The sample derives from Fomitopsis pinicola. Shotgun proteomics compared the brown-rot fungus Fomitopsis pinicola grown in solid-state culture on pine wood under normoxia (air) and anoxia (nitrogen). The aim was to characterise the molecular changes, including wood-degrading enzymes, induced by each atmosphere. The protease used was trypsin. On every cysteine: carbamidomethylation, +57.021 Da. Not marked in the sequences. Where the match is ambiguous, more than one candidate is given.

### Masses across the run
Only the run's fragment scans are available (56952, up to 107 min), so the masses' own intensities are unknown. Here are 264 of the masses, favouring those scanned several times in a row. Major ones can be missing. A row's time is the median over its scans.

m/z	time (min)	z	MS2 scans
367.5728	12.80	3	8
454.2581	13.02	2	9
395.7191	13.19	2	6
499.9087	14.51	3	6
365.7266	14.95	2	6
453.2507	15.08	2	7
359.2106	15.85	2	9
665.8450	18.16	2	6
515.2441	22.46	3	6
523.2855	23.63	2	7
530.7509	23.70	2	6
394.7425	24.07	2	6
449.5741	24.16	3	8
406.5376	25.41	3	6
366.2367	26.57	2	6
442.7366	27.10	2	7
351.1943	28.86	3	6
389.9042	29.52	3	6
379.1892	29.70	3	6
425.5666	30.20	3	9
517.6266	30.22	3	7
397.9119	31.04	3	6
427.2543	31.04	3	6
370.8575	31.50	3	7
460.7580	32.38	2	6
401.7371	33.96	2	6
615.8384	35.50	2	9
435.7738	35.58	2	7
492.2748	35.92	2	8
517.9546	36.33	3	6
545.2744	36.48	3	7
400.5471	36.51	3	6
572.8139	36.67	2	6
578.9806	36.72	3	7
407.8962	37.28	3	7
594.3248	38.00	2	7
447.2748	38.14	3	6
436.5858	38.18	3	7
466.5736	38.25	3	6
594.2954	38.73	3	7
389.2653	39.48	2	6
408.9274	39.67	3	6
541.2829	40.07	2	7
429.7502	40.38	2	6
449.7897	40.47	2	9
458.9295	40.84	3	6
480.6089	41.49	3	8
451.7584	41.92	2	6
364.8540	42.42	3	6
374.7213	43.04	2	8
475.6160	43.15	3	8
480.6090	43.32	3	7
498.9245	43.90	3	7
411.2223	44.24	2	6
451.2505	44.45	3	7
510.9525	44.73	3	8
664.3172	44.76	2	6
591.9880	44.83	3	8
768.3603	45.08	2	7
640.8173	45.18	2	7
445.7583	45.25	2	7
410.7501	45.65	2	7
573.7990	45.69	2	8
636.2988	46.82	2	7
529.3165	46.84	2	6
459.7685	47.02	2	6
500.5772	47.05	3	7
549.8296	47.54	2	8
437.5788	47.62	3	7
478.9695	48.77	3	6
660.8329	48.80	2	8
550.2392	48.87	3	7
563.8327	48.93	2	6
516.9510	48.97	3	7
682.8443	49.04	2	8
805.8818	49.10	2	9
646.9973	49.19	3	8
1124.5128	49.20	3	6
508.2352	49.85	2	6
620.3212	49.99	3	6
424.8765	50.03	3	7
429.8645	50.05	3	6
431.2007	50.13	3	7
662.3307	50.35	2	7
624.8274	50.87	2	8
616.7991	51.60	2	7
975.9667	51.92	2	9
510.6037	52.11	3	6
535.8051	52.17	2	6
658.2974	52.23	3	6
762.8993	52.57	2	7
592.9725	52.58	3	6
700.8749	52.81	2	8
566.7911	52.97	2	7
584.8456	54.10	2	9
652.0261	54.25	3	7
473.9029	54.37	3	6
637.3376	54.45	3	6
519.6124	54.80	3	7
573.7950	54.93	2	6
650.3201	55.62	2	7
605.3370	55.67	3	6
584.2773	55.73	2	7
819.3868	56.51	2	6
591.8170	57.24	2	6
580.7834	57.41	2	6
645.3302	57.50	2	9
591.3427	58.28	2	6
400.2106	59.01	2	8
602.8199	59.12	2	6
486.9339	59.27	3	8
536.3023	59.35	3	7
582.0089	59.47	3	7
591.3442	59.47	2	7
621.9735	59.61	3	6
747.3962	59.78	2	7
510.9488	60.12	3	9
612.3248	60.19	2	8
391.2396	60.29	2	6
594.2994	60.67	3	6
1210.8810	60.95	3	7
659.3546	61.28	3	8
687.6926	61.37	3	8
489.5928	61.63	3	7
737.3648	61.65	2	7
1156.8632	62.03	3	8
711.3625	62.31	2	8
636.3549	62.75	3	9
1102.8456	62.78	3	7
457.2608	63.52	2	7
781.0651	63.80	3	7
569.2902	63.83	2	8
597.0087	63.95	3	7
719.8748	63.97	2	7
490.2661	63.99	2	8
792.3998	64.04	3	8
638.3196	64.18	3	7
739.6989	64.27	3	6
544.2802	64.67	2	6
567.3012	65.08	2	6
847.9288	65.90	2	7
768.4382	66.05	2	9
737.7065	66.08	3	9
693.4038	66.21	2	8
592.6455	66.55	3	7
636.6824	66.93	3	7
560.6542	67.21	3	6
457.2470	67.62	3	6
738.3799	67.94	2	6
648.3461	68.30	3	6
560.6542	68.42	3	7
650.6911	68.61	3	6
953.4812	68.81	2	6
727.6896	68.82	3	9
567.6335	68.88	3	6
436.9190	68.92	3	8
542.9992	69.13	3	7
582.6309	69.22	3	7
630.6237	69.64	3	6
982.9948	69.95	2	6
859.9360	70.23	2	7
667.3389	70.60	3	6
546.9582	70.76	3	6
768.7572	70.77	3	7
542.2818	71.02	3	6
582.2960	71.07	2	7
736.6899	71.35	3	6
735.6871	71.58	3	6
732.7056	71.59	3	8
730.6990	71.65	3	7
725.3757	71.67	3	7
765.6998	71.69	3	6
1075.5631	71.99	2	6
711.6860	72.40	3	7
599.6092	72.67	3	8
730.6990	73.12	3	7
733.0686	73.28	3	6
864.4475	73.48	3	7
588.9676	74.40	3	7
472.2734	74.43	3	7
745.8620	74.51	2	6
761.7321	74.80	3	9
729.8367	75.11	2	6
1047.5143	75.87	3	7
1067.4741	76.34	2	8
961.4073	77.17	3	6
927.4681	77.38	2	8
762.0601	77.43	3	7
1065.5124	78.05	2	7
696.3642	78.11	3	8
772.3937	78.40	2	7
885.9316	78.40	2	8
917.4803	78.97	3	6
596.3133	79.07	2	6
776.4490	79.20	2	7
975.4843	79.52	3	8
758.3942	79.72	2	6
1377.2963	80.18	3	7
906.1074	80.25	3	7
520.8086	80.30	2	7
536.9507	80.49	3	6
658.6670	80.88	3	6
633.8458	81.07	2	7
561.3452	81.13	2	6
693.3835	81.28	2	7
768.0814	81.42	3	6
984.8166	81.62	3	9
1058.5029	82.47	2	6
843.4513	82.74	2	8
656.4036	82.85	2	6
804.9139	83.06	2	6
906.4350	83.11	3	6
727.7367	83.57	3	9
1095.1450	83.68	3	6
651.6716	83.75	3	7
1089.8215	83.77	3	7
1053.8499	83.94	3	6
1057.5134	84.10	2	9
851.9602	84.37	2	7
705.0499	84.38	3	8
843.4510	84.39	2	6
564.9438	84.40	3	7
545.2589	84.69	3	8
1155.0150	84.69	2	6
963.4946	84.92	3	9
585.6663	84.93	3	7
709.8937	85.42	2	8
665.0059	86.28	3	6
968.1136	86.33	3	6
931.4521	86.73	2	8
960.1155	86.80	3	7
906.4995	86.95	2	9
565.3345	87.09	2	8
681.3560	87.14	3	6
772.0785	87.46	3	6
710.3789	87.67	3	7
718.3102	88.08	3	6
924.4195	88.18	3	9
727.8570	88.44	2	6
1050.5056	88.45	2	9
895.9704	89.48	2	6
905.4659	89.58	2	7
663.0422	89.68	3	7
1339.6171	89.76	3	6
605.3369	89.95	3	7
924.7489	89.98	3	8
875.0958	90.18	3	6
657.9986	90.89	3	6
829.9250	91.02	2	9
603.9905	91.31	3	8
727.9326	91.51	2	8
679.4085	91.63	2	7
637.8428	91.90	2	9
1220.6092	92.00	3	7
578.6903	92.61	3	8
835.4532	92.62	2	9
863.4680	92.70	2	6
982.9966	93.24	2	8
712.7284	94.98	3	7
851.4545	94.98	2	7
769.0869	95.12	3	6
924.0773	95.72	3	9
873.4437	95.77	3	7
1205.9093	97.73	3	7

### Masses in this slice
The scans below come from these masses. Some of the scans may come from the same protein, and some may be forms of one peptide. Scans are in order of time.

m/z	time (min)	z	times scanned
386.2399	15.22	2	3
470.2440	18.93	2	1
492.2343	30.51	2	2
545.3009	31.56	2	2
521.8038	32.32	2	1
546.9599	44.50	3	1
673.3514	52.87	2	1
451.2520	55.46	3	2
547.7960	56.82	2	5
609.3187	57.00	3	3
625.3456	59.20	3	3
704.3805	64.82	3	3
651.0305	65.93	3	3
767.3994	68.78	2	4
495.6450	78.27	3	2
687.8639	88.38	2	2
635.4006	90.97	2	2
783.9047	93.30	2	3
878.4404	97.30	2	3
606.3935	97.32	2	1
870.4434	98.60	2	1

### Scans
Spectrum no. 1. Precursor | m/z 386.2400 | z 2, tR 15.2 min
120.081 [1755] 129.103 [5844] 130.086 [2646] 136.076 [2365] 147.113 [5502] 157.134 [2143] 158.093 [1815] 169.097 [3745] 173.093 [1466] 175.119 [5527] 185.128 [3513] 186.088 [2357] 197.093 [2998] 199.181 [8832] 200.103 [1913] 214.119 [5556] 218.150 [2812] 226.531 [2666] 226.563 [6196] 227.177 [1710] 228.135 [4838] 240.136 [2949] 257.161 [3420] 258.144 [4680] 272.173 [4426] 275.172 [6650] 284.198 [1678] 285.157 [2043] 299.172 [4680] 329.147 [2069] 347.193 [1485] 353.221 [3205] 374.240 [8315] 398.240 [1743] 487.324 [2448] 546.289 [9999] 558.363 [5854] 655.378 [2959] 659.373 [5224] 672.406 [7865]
Proposed sequence: VNAIVQK (99%)
Source protein: WW domain-containing protein (FOMPIDRAFT_162140, S8EGH5, Fomitopsis schrenkii)
Peak labels: 147.113 [y1], 275.172 [y2], 374.240 [y3], 487.324 [y4], 558.363 [y5], 672.406 [y6], 214.119 [b2], 285.157 [b3], 398.240 [b4], 129.103 [y1-H2O], 130.086 [y1-NH3], 258.144 [y2-NH3], 655.378 [y6-NH3], 197.093 [b2-NH3], 257.161 [a3], 284.198 [internal AIV], 299.172 [internal NAI]

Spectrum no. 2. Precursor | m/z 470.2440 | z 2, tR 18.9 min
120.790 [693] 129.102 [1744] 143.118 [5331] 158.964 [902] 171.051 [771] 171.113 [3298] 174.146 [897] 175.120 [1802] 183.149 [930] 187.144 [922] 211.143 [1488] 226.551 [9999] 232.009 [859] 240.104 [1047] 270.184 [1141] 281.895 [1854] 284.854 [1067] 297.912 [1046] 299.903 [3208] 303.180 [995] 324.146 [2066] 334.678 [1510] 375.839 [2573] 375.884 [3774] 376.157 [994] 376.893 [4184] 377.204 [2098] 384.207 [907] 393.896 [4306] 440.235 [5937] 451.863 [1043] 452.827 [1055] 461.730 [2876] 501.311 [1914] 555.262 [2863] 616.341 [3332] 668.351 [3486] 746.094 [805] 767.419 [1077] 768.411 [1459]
Proposed sequence: WHDAVVGR (95%)
Source protein: K Homology domain-containing protein (FOMPIDRAFT_1024915, S8FH79, Fomitopsis schrenkii)
Peak labels: 175.120 [y1], 501.311 [y5], 616.341 [y6], 377.204 [y7^2], 324.146 [b2], 461.730 [prec-NH3^2]
Another precursor seems to contribute: GLVLDHGAR (2+), giving 171.113 [b2], 303.180 [y3], 440.235 [y4], 555.262 [y5], 668.351 [y6], 767.419 [y7]

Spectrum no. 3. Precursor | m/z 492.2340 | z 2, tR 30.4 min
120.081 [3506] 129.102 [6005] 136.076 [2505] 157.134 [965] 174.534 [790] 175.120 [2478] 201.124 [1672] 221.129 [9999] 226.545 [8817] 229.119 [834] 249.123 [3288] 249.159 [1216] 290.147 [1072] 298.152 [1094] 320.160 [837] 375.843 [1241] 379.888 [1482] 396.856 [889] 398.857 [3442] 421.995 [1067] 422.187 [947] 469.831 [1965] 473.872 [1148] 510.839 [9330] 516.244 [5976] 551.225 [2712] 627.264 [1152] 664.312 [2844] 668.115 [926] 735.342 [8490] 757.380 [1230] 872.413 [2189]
Proposed sequence: TFAIECSR (99%)
Source protein: WW domain-containing protein (FOMPIDRAFT_162140, S8EGH5, Fomitopsis schrenkii)
Peak labels: 175.120 [y1], 422.187 [y3], 551.225 [y4], 664.312 [y5], 735.342 [y6], 249.123 [b2], 320.160 [b3], 221.129 [a2], 120.081 [imm(F)]

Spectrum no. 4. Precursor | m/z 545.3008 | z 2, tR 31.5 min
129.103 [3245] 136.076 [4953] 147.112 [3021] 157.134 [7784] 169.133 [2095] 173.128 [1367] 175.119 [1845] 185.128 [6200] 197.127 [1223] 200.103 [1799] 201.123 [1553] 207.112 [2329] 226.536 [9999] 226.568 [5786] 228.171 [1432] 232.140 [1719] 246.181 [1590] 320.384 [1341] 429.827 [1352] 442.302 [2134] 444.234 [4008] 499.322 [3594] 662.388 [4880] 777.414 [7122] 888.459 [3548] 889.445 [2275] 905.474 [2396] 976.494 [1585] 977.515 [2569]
Proposed sequence: LAQDYGPVVK (85%); IAQDYGPVVK (10%)
Source protein: Cytochrome P450 (DAEQUDRAFT_706619, A0A165SD86, Daedalea quercina)
Peak labels for the leading candidate: 147.112 [y1], 246.181 [y2], 442.302 [y4], 499.322 [y5], 662.388 [y6], 777.414 [y7], 905.474 [y8], 185.128 [b2], 129.103 [y1-H2O], 228.171 [y2-H2O], 444.234 [y8-H2O^2], 157.134 [a2], 169.133 [internal PV-CO], 197.127 [internal PV], 200.103 [internal AQ], 136.076 [imm(Y)]

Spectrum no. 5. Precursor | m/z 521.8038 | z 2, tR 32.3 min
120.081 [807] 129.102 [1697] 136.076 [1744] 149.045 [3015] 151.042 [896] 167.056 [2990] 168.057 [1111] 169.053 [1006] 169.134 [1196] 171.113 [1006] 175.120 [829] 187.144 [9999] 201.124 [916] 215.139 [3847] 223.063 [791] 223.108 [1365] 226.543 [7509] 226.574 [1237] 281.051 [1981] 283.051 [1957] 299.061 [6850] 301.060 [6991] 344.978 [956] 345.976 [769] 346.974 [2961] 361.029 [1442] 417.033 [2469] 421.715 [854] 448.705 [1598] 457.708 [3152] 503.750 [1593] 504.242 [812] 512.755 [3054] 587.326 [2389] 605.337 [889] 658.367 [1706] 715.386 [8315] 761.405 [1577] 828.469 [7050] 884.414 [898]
Proposed sequence: TIIGAGGQGLR (99%)
Source protein: K Homology domain-containing protein (FOMPIDRAFT_1024915, S8FH79, Fomitopsis schrenkii)
Peak labels: 175.120 [y1], 587.326 [y6], 658.367 [y7], 715.386 [y8], 828.469 [y9], 215.139 [b2], 187.144 [a2]

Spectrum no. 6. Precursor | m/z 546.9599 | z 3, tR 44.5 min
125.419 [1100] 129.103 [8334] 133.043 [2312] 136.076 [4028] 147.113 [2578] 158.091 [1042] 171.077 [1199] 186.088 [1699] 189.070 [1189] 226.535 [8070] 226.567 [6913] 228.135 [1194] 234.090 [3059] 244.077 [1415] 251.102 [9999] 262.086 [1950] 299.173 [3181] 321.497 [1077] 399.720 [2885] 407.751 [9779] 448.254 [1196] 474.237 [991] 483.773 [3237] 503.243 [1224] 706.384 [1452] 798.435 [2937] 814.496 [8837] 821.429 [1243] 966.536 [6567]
Proposed sequence: CTLNAIPASHSLLNK (85%)
Source protein: WW domain-containing protein (FOMPIDRAFT_162140, S8EGH5, Fomitopsis schrenkii)
Peak labels: 147.113 [y1], 798.435 [y7], 399.720 [y7^2], 966.536 [y9], 483.773 [y9^2], 262.086 [b2], 129.103 [y1-H2O], 244.077 [b2-H2O], 133.043 [a1], 234.090 [a2], 299.173 [internal LNA]

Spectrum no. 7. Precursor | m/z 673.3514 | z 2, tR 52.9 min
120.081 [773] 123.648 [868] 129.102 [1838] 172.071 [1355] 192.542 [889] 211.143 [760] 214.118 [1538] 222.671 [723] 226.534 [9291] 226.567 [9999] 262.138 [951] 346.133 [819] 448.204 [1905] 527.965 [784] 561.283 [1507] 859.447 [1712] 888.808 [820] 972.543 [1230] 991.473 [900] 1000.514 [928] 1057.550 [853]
Proposed sequence: NGTTLNAIIGEDK (99%)
Source protein: K Homology domain-containing protein (FOMPIDRAFT_1024915, S8FH79, Fomitopsis schrenkii)
Peak labels: 262.138 [y2], 448.204 [y4], 561.283 [y5], 859.447 [y8], 972.543 [y9], 172.071 [b2], 129.102 [y1-H2O]

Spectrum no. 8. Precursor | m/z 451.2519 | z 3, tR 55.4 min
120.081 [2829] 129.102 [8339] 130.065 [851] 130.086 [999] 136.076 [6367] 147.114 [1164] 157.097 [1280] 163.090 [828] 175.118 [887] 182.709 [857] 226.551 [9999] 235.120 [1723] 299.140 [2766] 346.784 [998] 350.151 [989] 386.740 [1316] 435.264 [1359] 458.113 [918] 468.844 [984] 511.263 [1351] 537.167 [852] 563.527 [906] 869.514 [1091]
Proposed sequence: GVYYPHLYIVK (90%)
Source protein: WW domain-containing protein (FOMPIDRAFT_162140, S8EGH5, Fomitopsis schrenkii)
Peak labels: 147.114 [y1], 386.740 [y6^2], 869.514 [y7], 435.264 [y7^2], 157.097 [b2], 130.086 [y1-NH3], 129.102 [a2], 235.120 [internal PH], 511.263 [internal YPHL], 136.076 [imm(Y)]

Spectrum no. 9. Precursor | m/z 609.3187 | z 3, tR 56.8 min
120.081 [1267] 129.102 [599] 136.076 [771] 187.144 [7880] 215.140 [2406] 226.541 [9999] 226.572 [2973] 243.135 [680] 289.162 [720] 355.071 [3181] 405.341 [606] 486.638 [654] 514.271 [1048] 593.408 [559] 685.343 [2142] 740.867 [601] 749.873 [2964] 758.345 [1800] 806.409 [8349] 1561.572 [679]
Proposed sequence: TILENLDRIPNEENR (90%)
Source protein: WW domain-containing protein (FOMPIDRAFT_162140, S8EGH5, Fomitopsis schrenkii)
Peak labels: 289.162 [y2], 758.345 [y6], 514.271 [y8^2], 685.343 [y11^2], 749.873 [y12^2], 806.409 [y13^2], 215.140 [b2], 740.867 [y12-H2O^2], 187.144 [a2], 243.135 [internal LE]

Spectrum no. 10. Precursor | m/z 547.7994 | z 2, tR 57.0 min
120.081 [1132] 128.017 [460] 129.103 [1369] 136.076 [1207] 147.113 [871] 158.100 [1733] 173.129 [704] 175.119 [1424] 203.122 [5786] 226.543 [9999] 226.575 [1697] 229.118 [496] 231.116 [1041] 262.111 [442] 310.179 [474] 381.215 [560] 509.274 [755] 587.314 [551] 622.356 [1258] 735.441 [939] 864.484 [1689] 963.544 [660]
Proposed sequence: MVEILQAYK (99%)
Source protein: WW domain-containing protein (FOMPIDRAFT_162140, S8EGH5, Fomitopsis schrenkii)
Peak labels: 147.113 [y1], 310.179 [y2], 381.215 [y3], 509.274 [y4], 622.356 [y5], 735.441 [y6], 864.484 [y7], 963.544 [y8], 231.116 [b2], 129.103 [y1-H2O], 203.122 [a2], 229.118 [internal VE], 136.076 [imm(Y)]

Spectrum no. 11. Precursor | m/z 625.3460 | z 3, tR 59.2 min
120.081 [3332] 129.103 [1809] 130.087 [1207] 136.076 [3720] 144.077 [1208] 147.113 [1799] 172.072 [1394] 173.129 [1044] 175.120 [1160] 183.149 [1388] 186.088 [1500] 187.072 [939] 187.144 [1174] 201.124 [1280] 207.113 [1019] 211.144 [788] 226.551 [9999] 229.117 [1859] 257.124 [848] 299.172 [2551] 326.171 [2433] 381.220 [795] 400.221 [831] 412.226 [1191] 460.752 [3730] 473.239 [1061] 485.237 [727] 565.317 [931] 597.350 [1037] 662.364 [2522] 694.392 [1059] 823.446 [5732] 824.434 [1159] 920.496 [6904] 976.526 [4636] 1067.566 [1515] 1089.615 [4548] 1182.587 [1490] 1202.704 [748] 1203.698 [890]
Against scan 7, this peptide measures about 528.33 Da heavier. Recurring here: scan 7's b2. Moved by the same mass: that scan's y4 to 976.526 (y9 here), y5 to 1089.615 (y10 here).
Proposed sequence: NGTTLNAIIGEDKTLSVK (90%)
Source protein: K Homology domain-containing protein (FOMPIDRAFT_1024915, S8FH79, Fomitopsis schrenkii)
Peak labels: 147.113 [y1], 976.526 [y9], 1089.615 [y10], 1202.704 [y11], 694.392 [y13^2], 172.072 [b2], 129.103 [y1-H2O], 130.087 [y1-NH3], 144.077 [a2], 299.172 [internal LNA], 400.221 [internal TLNA], 1203.698 [y11 13C]
Another precursor seems to contribute: LDAGQPLDFPPETAHIR (3+), giving 175.120 [y1], 229.117 [b2], 485.237 [b5], 597.350 [y5], 823.446 [y7], 920.496 [y8], 1067.566 [y9], 1182.587 [y10]

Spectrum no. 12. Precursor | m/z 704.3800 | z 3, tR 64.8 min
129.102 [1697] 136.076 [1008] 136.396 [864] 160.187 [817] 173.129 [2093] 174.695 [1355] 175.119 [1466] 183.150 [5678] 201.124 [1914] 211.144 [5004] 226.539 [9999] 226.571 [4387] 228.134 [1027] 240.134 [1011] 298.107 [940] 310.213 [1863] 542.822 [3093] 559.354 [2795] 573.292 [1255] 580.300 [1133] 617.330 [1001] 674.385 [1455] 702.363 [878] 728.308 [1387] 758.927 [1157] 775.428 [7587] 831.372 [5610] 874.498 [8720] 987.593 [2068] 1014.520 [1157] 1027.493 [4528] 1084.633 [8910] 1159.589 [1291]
Proposed sequence: SLEKDEEPVPLVTDTVIAR (99%)
Source protein: WW domain-containing protein (FOMPIDRAFT_162140, S8EGH5, Fomitopsis schrenkii)
Peak labels: 175.119 [y1], 559.354 [y5], 674.385 [y6], 775.428 [y7], 874.498 [y8], 987.593 [y9], 1084.633 [y10], 542.822 [y10^2], 201.124 [b2], 573.292 [b5], 831.372 [b7], 1027.493 [b9], 173.129 [a2], 183.150 [internal PL-CO], 211.144 [internal PL], 310.213 [internal VPL]

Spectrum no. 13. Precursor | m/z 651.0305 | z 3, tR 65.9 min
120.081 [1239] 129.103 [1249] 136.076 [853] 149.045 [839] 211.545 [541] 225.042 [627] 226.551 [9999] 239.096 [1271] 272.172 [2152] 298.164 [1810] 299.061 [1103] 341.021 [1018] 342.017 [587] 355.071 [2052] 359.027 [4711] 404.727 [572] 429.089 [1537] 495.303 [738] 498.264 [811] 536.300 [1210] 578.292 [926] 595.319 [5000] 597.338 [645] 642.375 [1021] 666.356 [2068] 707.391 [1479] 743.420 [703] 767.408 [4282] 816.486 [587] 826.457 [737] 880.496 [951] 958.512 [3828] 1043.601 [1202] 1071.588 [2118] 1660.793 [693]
Proposed sequence: RPQLFTTNLLTAPPEPR (99%)
Source protein: WW domain-containing protein (FOMPIDRAFT_162140, S8EGH5, Fomitopsis schrenkii)
Peak labels: 272.172 [y2], 498.264 [y4], 595.319 [y5], 298.164 [y5^2], 666.356 [y6], 767.408 [y7], 880.496 [y8], 495.303 [b4], 642.375 [b5], 743.420 [b6], 958.512 [b8], 1071.588 [b9], 536.300 [b9^2], 578.292 [y5-NH3], 826.457 [b7-H2O], 1043.601 [a9], 120.081 [imm(F)]

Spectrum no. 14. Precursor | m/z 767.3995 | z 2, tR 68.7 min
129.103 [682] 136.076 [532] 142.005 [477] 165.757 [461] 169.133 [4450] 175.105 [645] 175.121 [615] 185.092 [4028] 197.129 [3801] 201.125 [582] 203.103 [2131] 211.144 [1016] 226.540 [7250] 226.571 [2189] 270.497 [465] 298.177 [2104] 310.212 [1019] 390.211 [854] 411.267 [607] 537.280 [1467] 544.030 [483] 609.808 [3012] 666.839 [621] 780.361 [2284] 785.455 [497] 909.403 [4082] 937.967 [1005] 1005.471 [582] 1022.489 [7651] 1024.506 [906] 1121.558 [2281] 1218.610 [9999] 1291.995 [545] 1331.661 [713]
Proposed sequence: TTLPVLENEFSQR (99%)
Source protein: WW domain-containing protein (FOMPIDRAFT_162140, S8EGH5, Fomitopsis schrenkii)
Peak labels: 175.121 [y1], 390.211 [y3], 537.280 [y4], 780.361 [y6], 909.403 [y7], 1022.489 [y8], 1121.558 [y9], 1218.610 [y10], 609.808 [y10^2], 203.103 [b2], 1005.471 [y8-NH3], 185.092 [b2-H2O], 298.177 [b3-H2O], 175.105 [a2], 169.133 [internal PV-CO], 197.129 [internal PV], 211.144 [internal LP], 310.212 [internal LPV]

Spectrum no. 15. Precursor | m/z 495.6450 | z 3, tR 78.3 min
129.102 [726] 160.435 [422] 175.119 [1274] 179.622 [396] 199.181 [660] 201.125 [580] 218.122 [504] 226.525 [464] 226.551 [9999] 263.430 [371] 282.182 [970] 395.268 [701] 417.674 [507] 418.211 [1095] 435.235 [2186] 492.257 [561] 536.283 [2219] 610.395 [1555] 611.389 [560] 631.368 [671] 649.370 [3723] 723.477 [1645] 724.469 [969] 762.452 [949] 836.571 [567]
Proposed sequence: SKIPLALILTPYR (50%); SKLPLALILTPYR (50%)
Source protein: WW domain-containing protein (FOMPIDRAFT_162140, S8EGH5, Fomitopsis schrenkii)
Peak labels for the leading candidate: 175.119 [y1], 435.235 [y3], 218.122 [y3^2], 536.283 [y4], 649.370 [y5], 762.452 [y6], 610.395 [b6], 723.477 [b7], 418.211 [y3-NH3], 282.182 [internal PLA], 395.268 [internal IPLA]

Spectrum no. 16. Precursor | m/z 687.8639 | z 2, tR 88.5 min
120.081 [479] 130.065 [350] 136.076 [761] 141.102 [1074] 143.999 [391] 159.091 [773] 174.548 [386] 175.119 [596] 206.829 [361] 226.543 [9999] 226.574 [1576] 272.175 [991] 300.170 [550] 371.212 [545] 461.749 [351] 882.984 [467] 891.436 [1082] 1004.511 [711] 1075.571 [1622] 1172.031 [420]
Proposed sequence: LWALSCLIQDR (90%)
Source protein: WW domain-containing protein (FOMPIDRAFT_162140, S8EGH5, Fomitopsis schrenkii)
Peak labels: 175.119 [y1], 891.436 [y7], 1004.511 [y8], 1075.571 [y9], 300.170 [b2], 371.212 [b3], 272.175 [a2], 159.091 [imm(W)]

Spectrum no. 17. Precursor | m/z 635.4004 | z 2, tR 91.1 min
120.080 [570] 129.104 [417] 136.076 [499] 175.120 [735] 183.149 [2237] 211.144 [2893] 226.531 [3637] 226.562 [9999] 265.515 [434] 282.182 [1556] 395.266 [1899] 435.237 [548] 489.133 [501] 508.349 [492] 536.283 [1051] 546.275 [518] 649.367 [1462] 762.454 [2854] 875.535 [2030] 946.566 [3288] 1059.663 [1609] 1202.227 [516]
Proposed sequence: IPLALILTPYR (50%); LPLALILTPYR (50%)
Source protein: WW domain-containing protein (FOMPIDRAFT_162140, S8EGH5, Fomitopsis schrenkii)
Peak labels for the leading candidate: 175.120 [y1], 435.237 [y3], 536.283 [y4], 649.367 [y5], 762.454 [y6], 875.535 [y7], 946.566 [y8], 1059.663 [y9], 211.144 [b2], 395.266 [b4], 508.349 [b5], 183.149 [a2], 282.182 [internal PLA], 136.076 [imm(Y)]

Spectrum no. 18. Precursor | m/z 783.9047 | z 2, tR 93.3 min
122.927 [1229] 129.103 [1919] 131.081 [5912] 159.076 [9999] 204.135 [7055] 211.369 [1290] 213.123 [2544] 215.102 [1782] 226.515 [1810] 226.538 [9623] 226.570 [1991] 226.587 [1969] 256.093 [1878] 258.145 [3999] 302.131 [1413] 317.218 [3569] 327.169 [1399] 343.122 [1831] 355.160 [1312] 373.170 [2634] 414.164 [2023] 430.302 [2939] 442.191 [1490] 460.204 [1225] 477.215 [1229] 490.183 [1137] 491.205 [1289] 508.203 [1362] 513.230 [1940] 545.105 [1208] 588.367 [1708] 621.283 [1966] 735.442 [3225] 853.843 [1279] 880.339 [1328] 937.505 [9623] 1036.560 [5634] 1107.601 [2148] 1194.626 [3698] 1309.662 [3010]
Proposed sequence: SAVDSAVSDFSALIGK (99%)
Source protein: K Homology domain-containing protein (FOMPIDRAFT_1024915, S8FH79, Fomitopsis schrenkii)
Peak labels: 204.135 [y2], 317.218 [y3], 430.302 [y4], 588.367 [y6], 735.442 [y7], 937.505 [y9], 1036.560 [y10], 1107.601 [y11], 1194.626 [y12], 1309.662 [y13], 159.076 [b2], 258.145 [b3], 373.170 [b4], 460.204 [b5], 129.103 [y1-H2O], 355.160 [b4-H2O], 442.191 [b5-H2O], 513.230 [b6-H2O], 131.081 [a2], 215.102 [internal VD]

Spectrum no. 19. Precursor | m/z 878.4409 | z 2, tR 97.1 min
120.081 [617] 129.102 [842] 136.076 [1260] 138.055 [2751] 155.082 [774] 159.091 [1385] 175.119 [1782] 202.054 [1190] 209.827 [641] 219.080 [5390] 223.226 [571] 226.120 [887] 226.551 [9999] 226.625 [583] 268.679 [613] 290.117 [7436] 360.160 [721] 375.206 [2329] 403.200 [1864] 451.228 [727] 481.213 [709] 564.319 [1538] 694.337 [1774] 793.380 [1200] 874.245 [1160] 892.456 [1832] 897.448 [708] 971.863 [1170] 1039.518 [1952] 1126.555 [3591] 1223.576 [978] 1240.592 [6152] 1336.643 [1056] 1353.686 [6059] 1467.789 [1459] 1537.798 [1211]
Proposed sequence: AM[+15.9949]AILNSFVNDIFER (99%)
Source protein: Histone H2B (FOMPIDRAFT_1029428, S8EBT4, Fomitopsis schrenkii)
Peak labels: 175.119 [y1], 451.228 [y3], 564.319 [y4], 793.380 [y6], 892.456 [y7], 1039.518 [y8], 1126.555 [y9], 1240.592 [y10], 1353.686 [y11], 1537.798 [y13], 219.080 [b2], 290.117 [b3], 403.200 [b4], 1223.576 [y10-NH3], 1336.643 [y11-NH3], 155.082 [b2-CH4SO], 226.120 [b3-CH4SO], 375.206 [a4], 120.081 [imm(F)]

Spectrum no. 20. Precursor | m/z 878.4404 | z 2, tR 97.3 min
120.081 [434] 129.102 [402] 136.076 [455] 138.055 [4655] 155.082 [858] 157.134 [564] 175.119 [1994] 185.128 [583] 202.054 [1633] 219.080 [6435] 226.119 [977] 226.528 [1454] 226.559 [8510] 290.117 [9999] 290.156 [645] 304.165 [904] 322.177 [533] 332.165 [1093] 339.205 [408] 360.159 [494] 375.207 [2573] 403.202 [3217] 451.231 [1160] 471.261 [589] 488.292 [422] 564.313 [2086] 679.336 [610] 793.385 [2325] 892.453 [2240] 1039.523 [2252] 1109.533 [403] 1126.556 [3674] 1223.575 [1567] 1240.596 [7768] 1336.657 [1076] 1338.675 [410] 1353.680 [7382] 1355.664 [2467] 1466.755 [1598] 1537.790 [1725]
Same precursor as scan 19 and at about the same time. Shared peaks include scan 19's y4, y6, y7, y8, y9, y10, y11 and y13.
Proposed sequence: AM[+15.9949]AILNSFVNDIFER (99%)
Source protein: Histone H2B (FOMPIDRAFT_1029428, S8EBT4, Fomitopsis schrenkii)
Peak labels: 175.119 [y1], 304.165 [y2], 451.231 [y3], 564.313 [y4], 679.336 [y5], 793.385 [y6], 892.453 [y7], 1039.523 [y8], 1126.556 [y9], 1240.596 [y10], 1353.680 [y11], 1466.755 [y12], 1537.790 [y13], 219.080 [b2], 290.117 [b3], 403.202 [b4], 1109.533 [y9-NH3], 1223.575 [y10-NH3], 1336.657 [y11-NH3], 155.082 [b2-CH4SO], 226.119 [b3-CH4SO], 339.205 [b4-CH4SO], 375.207 [a4], 157.134 [internal AI-CO], 185.128 [internal AI], 332.165 [internal M[+15.9949]AI], 120.081 [imm(F)]

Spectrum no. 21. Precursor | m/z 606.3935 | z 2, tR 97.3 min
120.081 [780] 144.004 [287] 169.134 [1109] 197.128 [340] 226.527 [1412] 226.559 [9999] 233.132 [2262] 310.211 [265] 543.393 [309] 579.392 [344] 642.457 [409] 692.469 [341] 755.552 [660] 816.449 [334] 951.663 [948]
Proposed sequence: M[+15.9949]LPVLVLGLLK (90%)
Source protein: WW domain-containing protein (FOMPIDRAFT_162140, S8EGH5, Fomitopsis schrenkii)
Peak labels: 543.393 [y5], 642.457 [y6], 755.552 [y7], 951.663 [y9], 197.128 [b2-CH4SO], 233.132 [a2], 310.211 [internal LPV]

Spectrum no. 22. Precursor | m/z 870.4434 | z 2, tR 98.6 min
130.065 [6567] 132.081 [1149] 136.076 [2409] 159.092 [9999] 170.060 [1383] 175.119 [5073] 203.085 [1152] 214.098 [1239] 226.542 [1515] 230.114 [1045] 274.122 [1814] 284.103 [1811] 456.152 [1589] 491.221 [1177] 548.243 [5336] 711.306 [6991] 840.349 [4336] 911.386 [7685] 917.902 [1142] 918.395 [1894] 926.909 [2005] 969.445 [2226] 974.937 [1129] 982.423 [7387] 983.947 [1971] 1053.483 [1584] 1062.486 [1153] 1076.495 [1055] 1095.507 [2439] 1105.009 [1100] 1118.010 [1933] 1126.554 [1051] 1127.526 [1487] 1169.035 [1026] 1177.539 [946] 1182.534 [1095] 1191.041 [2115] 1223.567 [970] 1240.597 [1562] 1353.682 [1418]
Compared with scan 20, this peptide measures about 15.99 Da lighter. Recurring here: that scan's y1, y9, y10 and y11. Moved by the same mass: that scan's b2 to 203.085, b3 to 274.122.
Proposed sequence: AMAILNSFVNDIFER (90%)
Source protein: Histone H2B (FOMPIDRAFT_1029428, S8EBT4, Fomitopsis schrenkii)
Peak labels: 175.119 [y1], 1126.554 [y9], 1240.597 [y10], 1353.682 [y11], 203.085 [b2], 274.122 [b3], 1223.567 [y10-NH3]

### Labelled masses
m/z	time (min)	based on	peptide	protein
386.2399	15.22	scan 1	VNAIVQK	WW domain-containing protein (S8EGH5)
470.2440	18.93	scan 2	WHDAVVGR	K Homology domain-containing protein (S8FH79)
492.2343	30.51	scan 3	TFAIECSR	WW domain-containing protein (S8EGH5)
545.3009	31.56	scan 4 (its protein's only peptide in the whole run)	LAQDYGPVVK	Cytochrome P450 (A0A165SD86) (rests on one peptide)
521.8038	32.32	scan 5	TIIGAGGQGLR	K Homology domain-containing protein (S8FH79)
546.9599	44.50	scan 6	CTLNAIPASHSLLNK	WW domain-containing protein (S8EGH5)
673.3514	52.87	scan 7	NGTTLNAIIGEDK	K Homology domain-containing protein (S8FH79)
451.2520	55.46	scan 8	GVYYPHLYIVK	WW domain-containing protein (S8EGH5)
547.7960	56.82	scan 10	MVEILQAYK	WW domain-containing protein (S8EGH5)
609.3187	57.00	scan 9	TILENLDRIPNEENR	WW domain-containing protein (S8EGH5)
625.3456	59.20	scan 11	NGTTLNAIIGEDKTLSVK	K Homology domain-containing protein (S8FH79)
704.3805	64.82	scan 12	SLEKDEEPVPLVTDTVIAR	WW domain-containing protein (S8EGH5)
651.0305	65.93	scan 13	RPQLFTTNLLTAPPEPR	WW domain-containing protein (S8EGH5)
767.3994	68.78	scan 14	TTLPVLENEFSQR	WW domain-containing protein (S8EGH5)
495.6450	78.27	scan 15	SKIPLALILTPYR (I or L uncertain)	WW domain-containing protein (S8EGH5)
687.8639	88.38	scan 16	LWALSCLIQDR	WW domain-containing protein (S8EGH5)
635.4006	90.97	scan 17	IPLALILTPYR (I or L uncertain)	WW domain-containing protein (S8EGH5)
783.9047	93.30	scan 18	SAVDSAVSDFSALIGK	K Homology domain-containing protein (S8FH79)
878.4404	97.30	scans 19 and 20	AM[+15.9949]AILNSFVNDIFER	Histone H2B (S8EBT4)
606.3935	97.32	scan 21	M[+15.9949]LPVLVLGLLK	WW domain-containing protein (S8EGH5)
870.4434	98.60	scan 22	AMAILNSFVNDIFER	Histone H2B (S8EBT4)

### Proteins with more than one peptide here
- Scans 1, 3, 6, 8, 9, 10, 12, 13, 14, 15, 16, 17 and 21: 13 peptides of WW domain-containing protein (FOMPIDRAFT_162140, S8EGH5, Fomitopsis schrenkii). These scans cover residues 175-191, 223-269, 368-382, 517-524, 711-719, 741-751, 864-883, 890-900 and 909-919 of its 942 residues.
- Scans 2, 5, 7, 11 and 18: 5 peptides of K Homology domain-containing protein (FOMPIDRAFT_1024915, S8FH79, Fomitopsis schrenkii). These scans cover residues 456-471, 571-596 and 895-905 of its 1245 residues.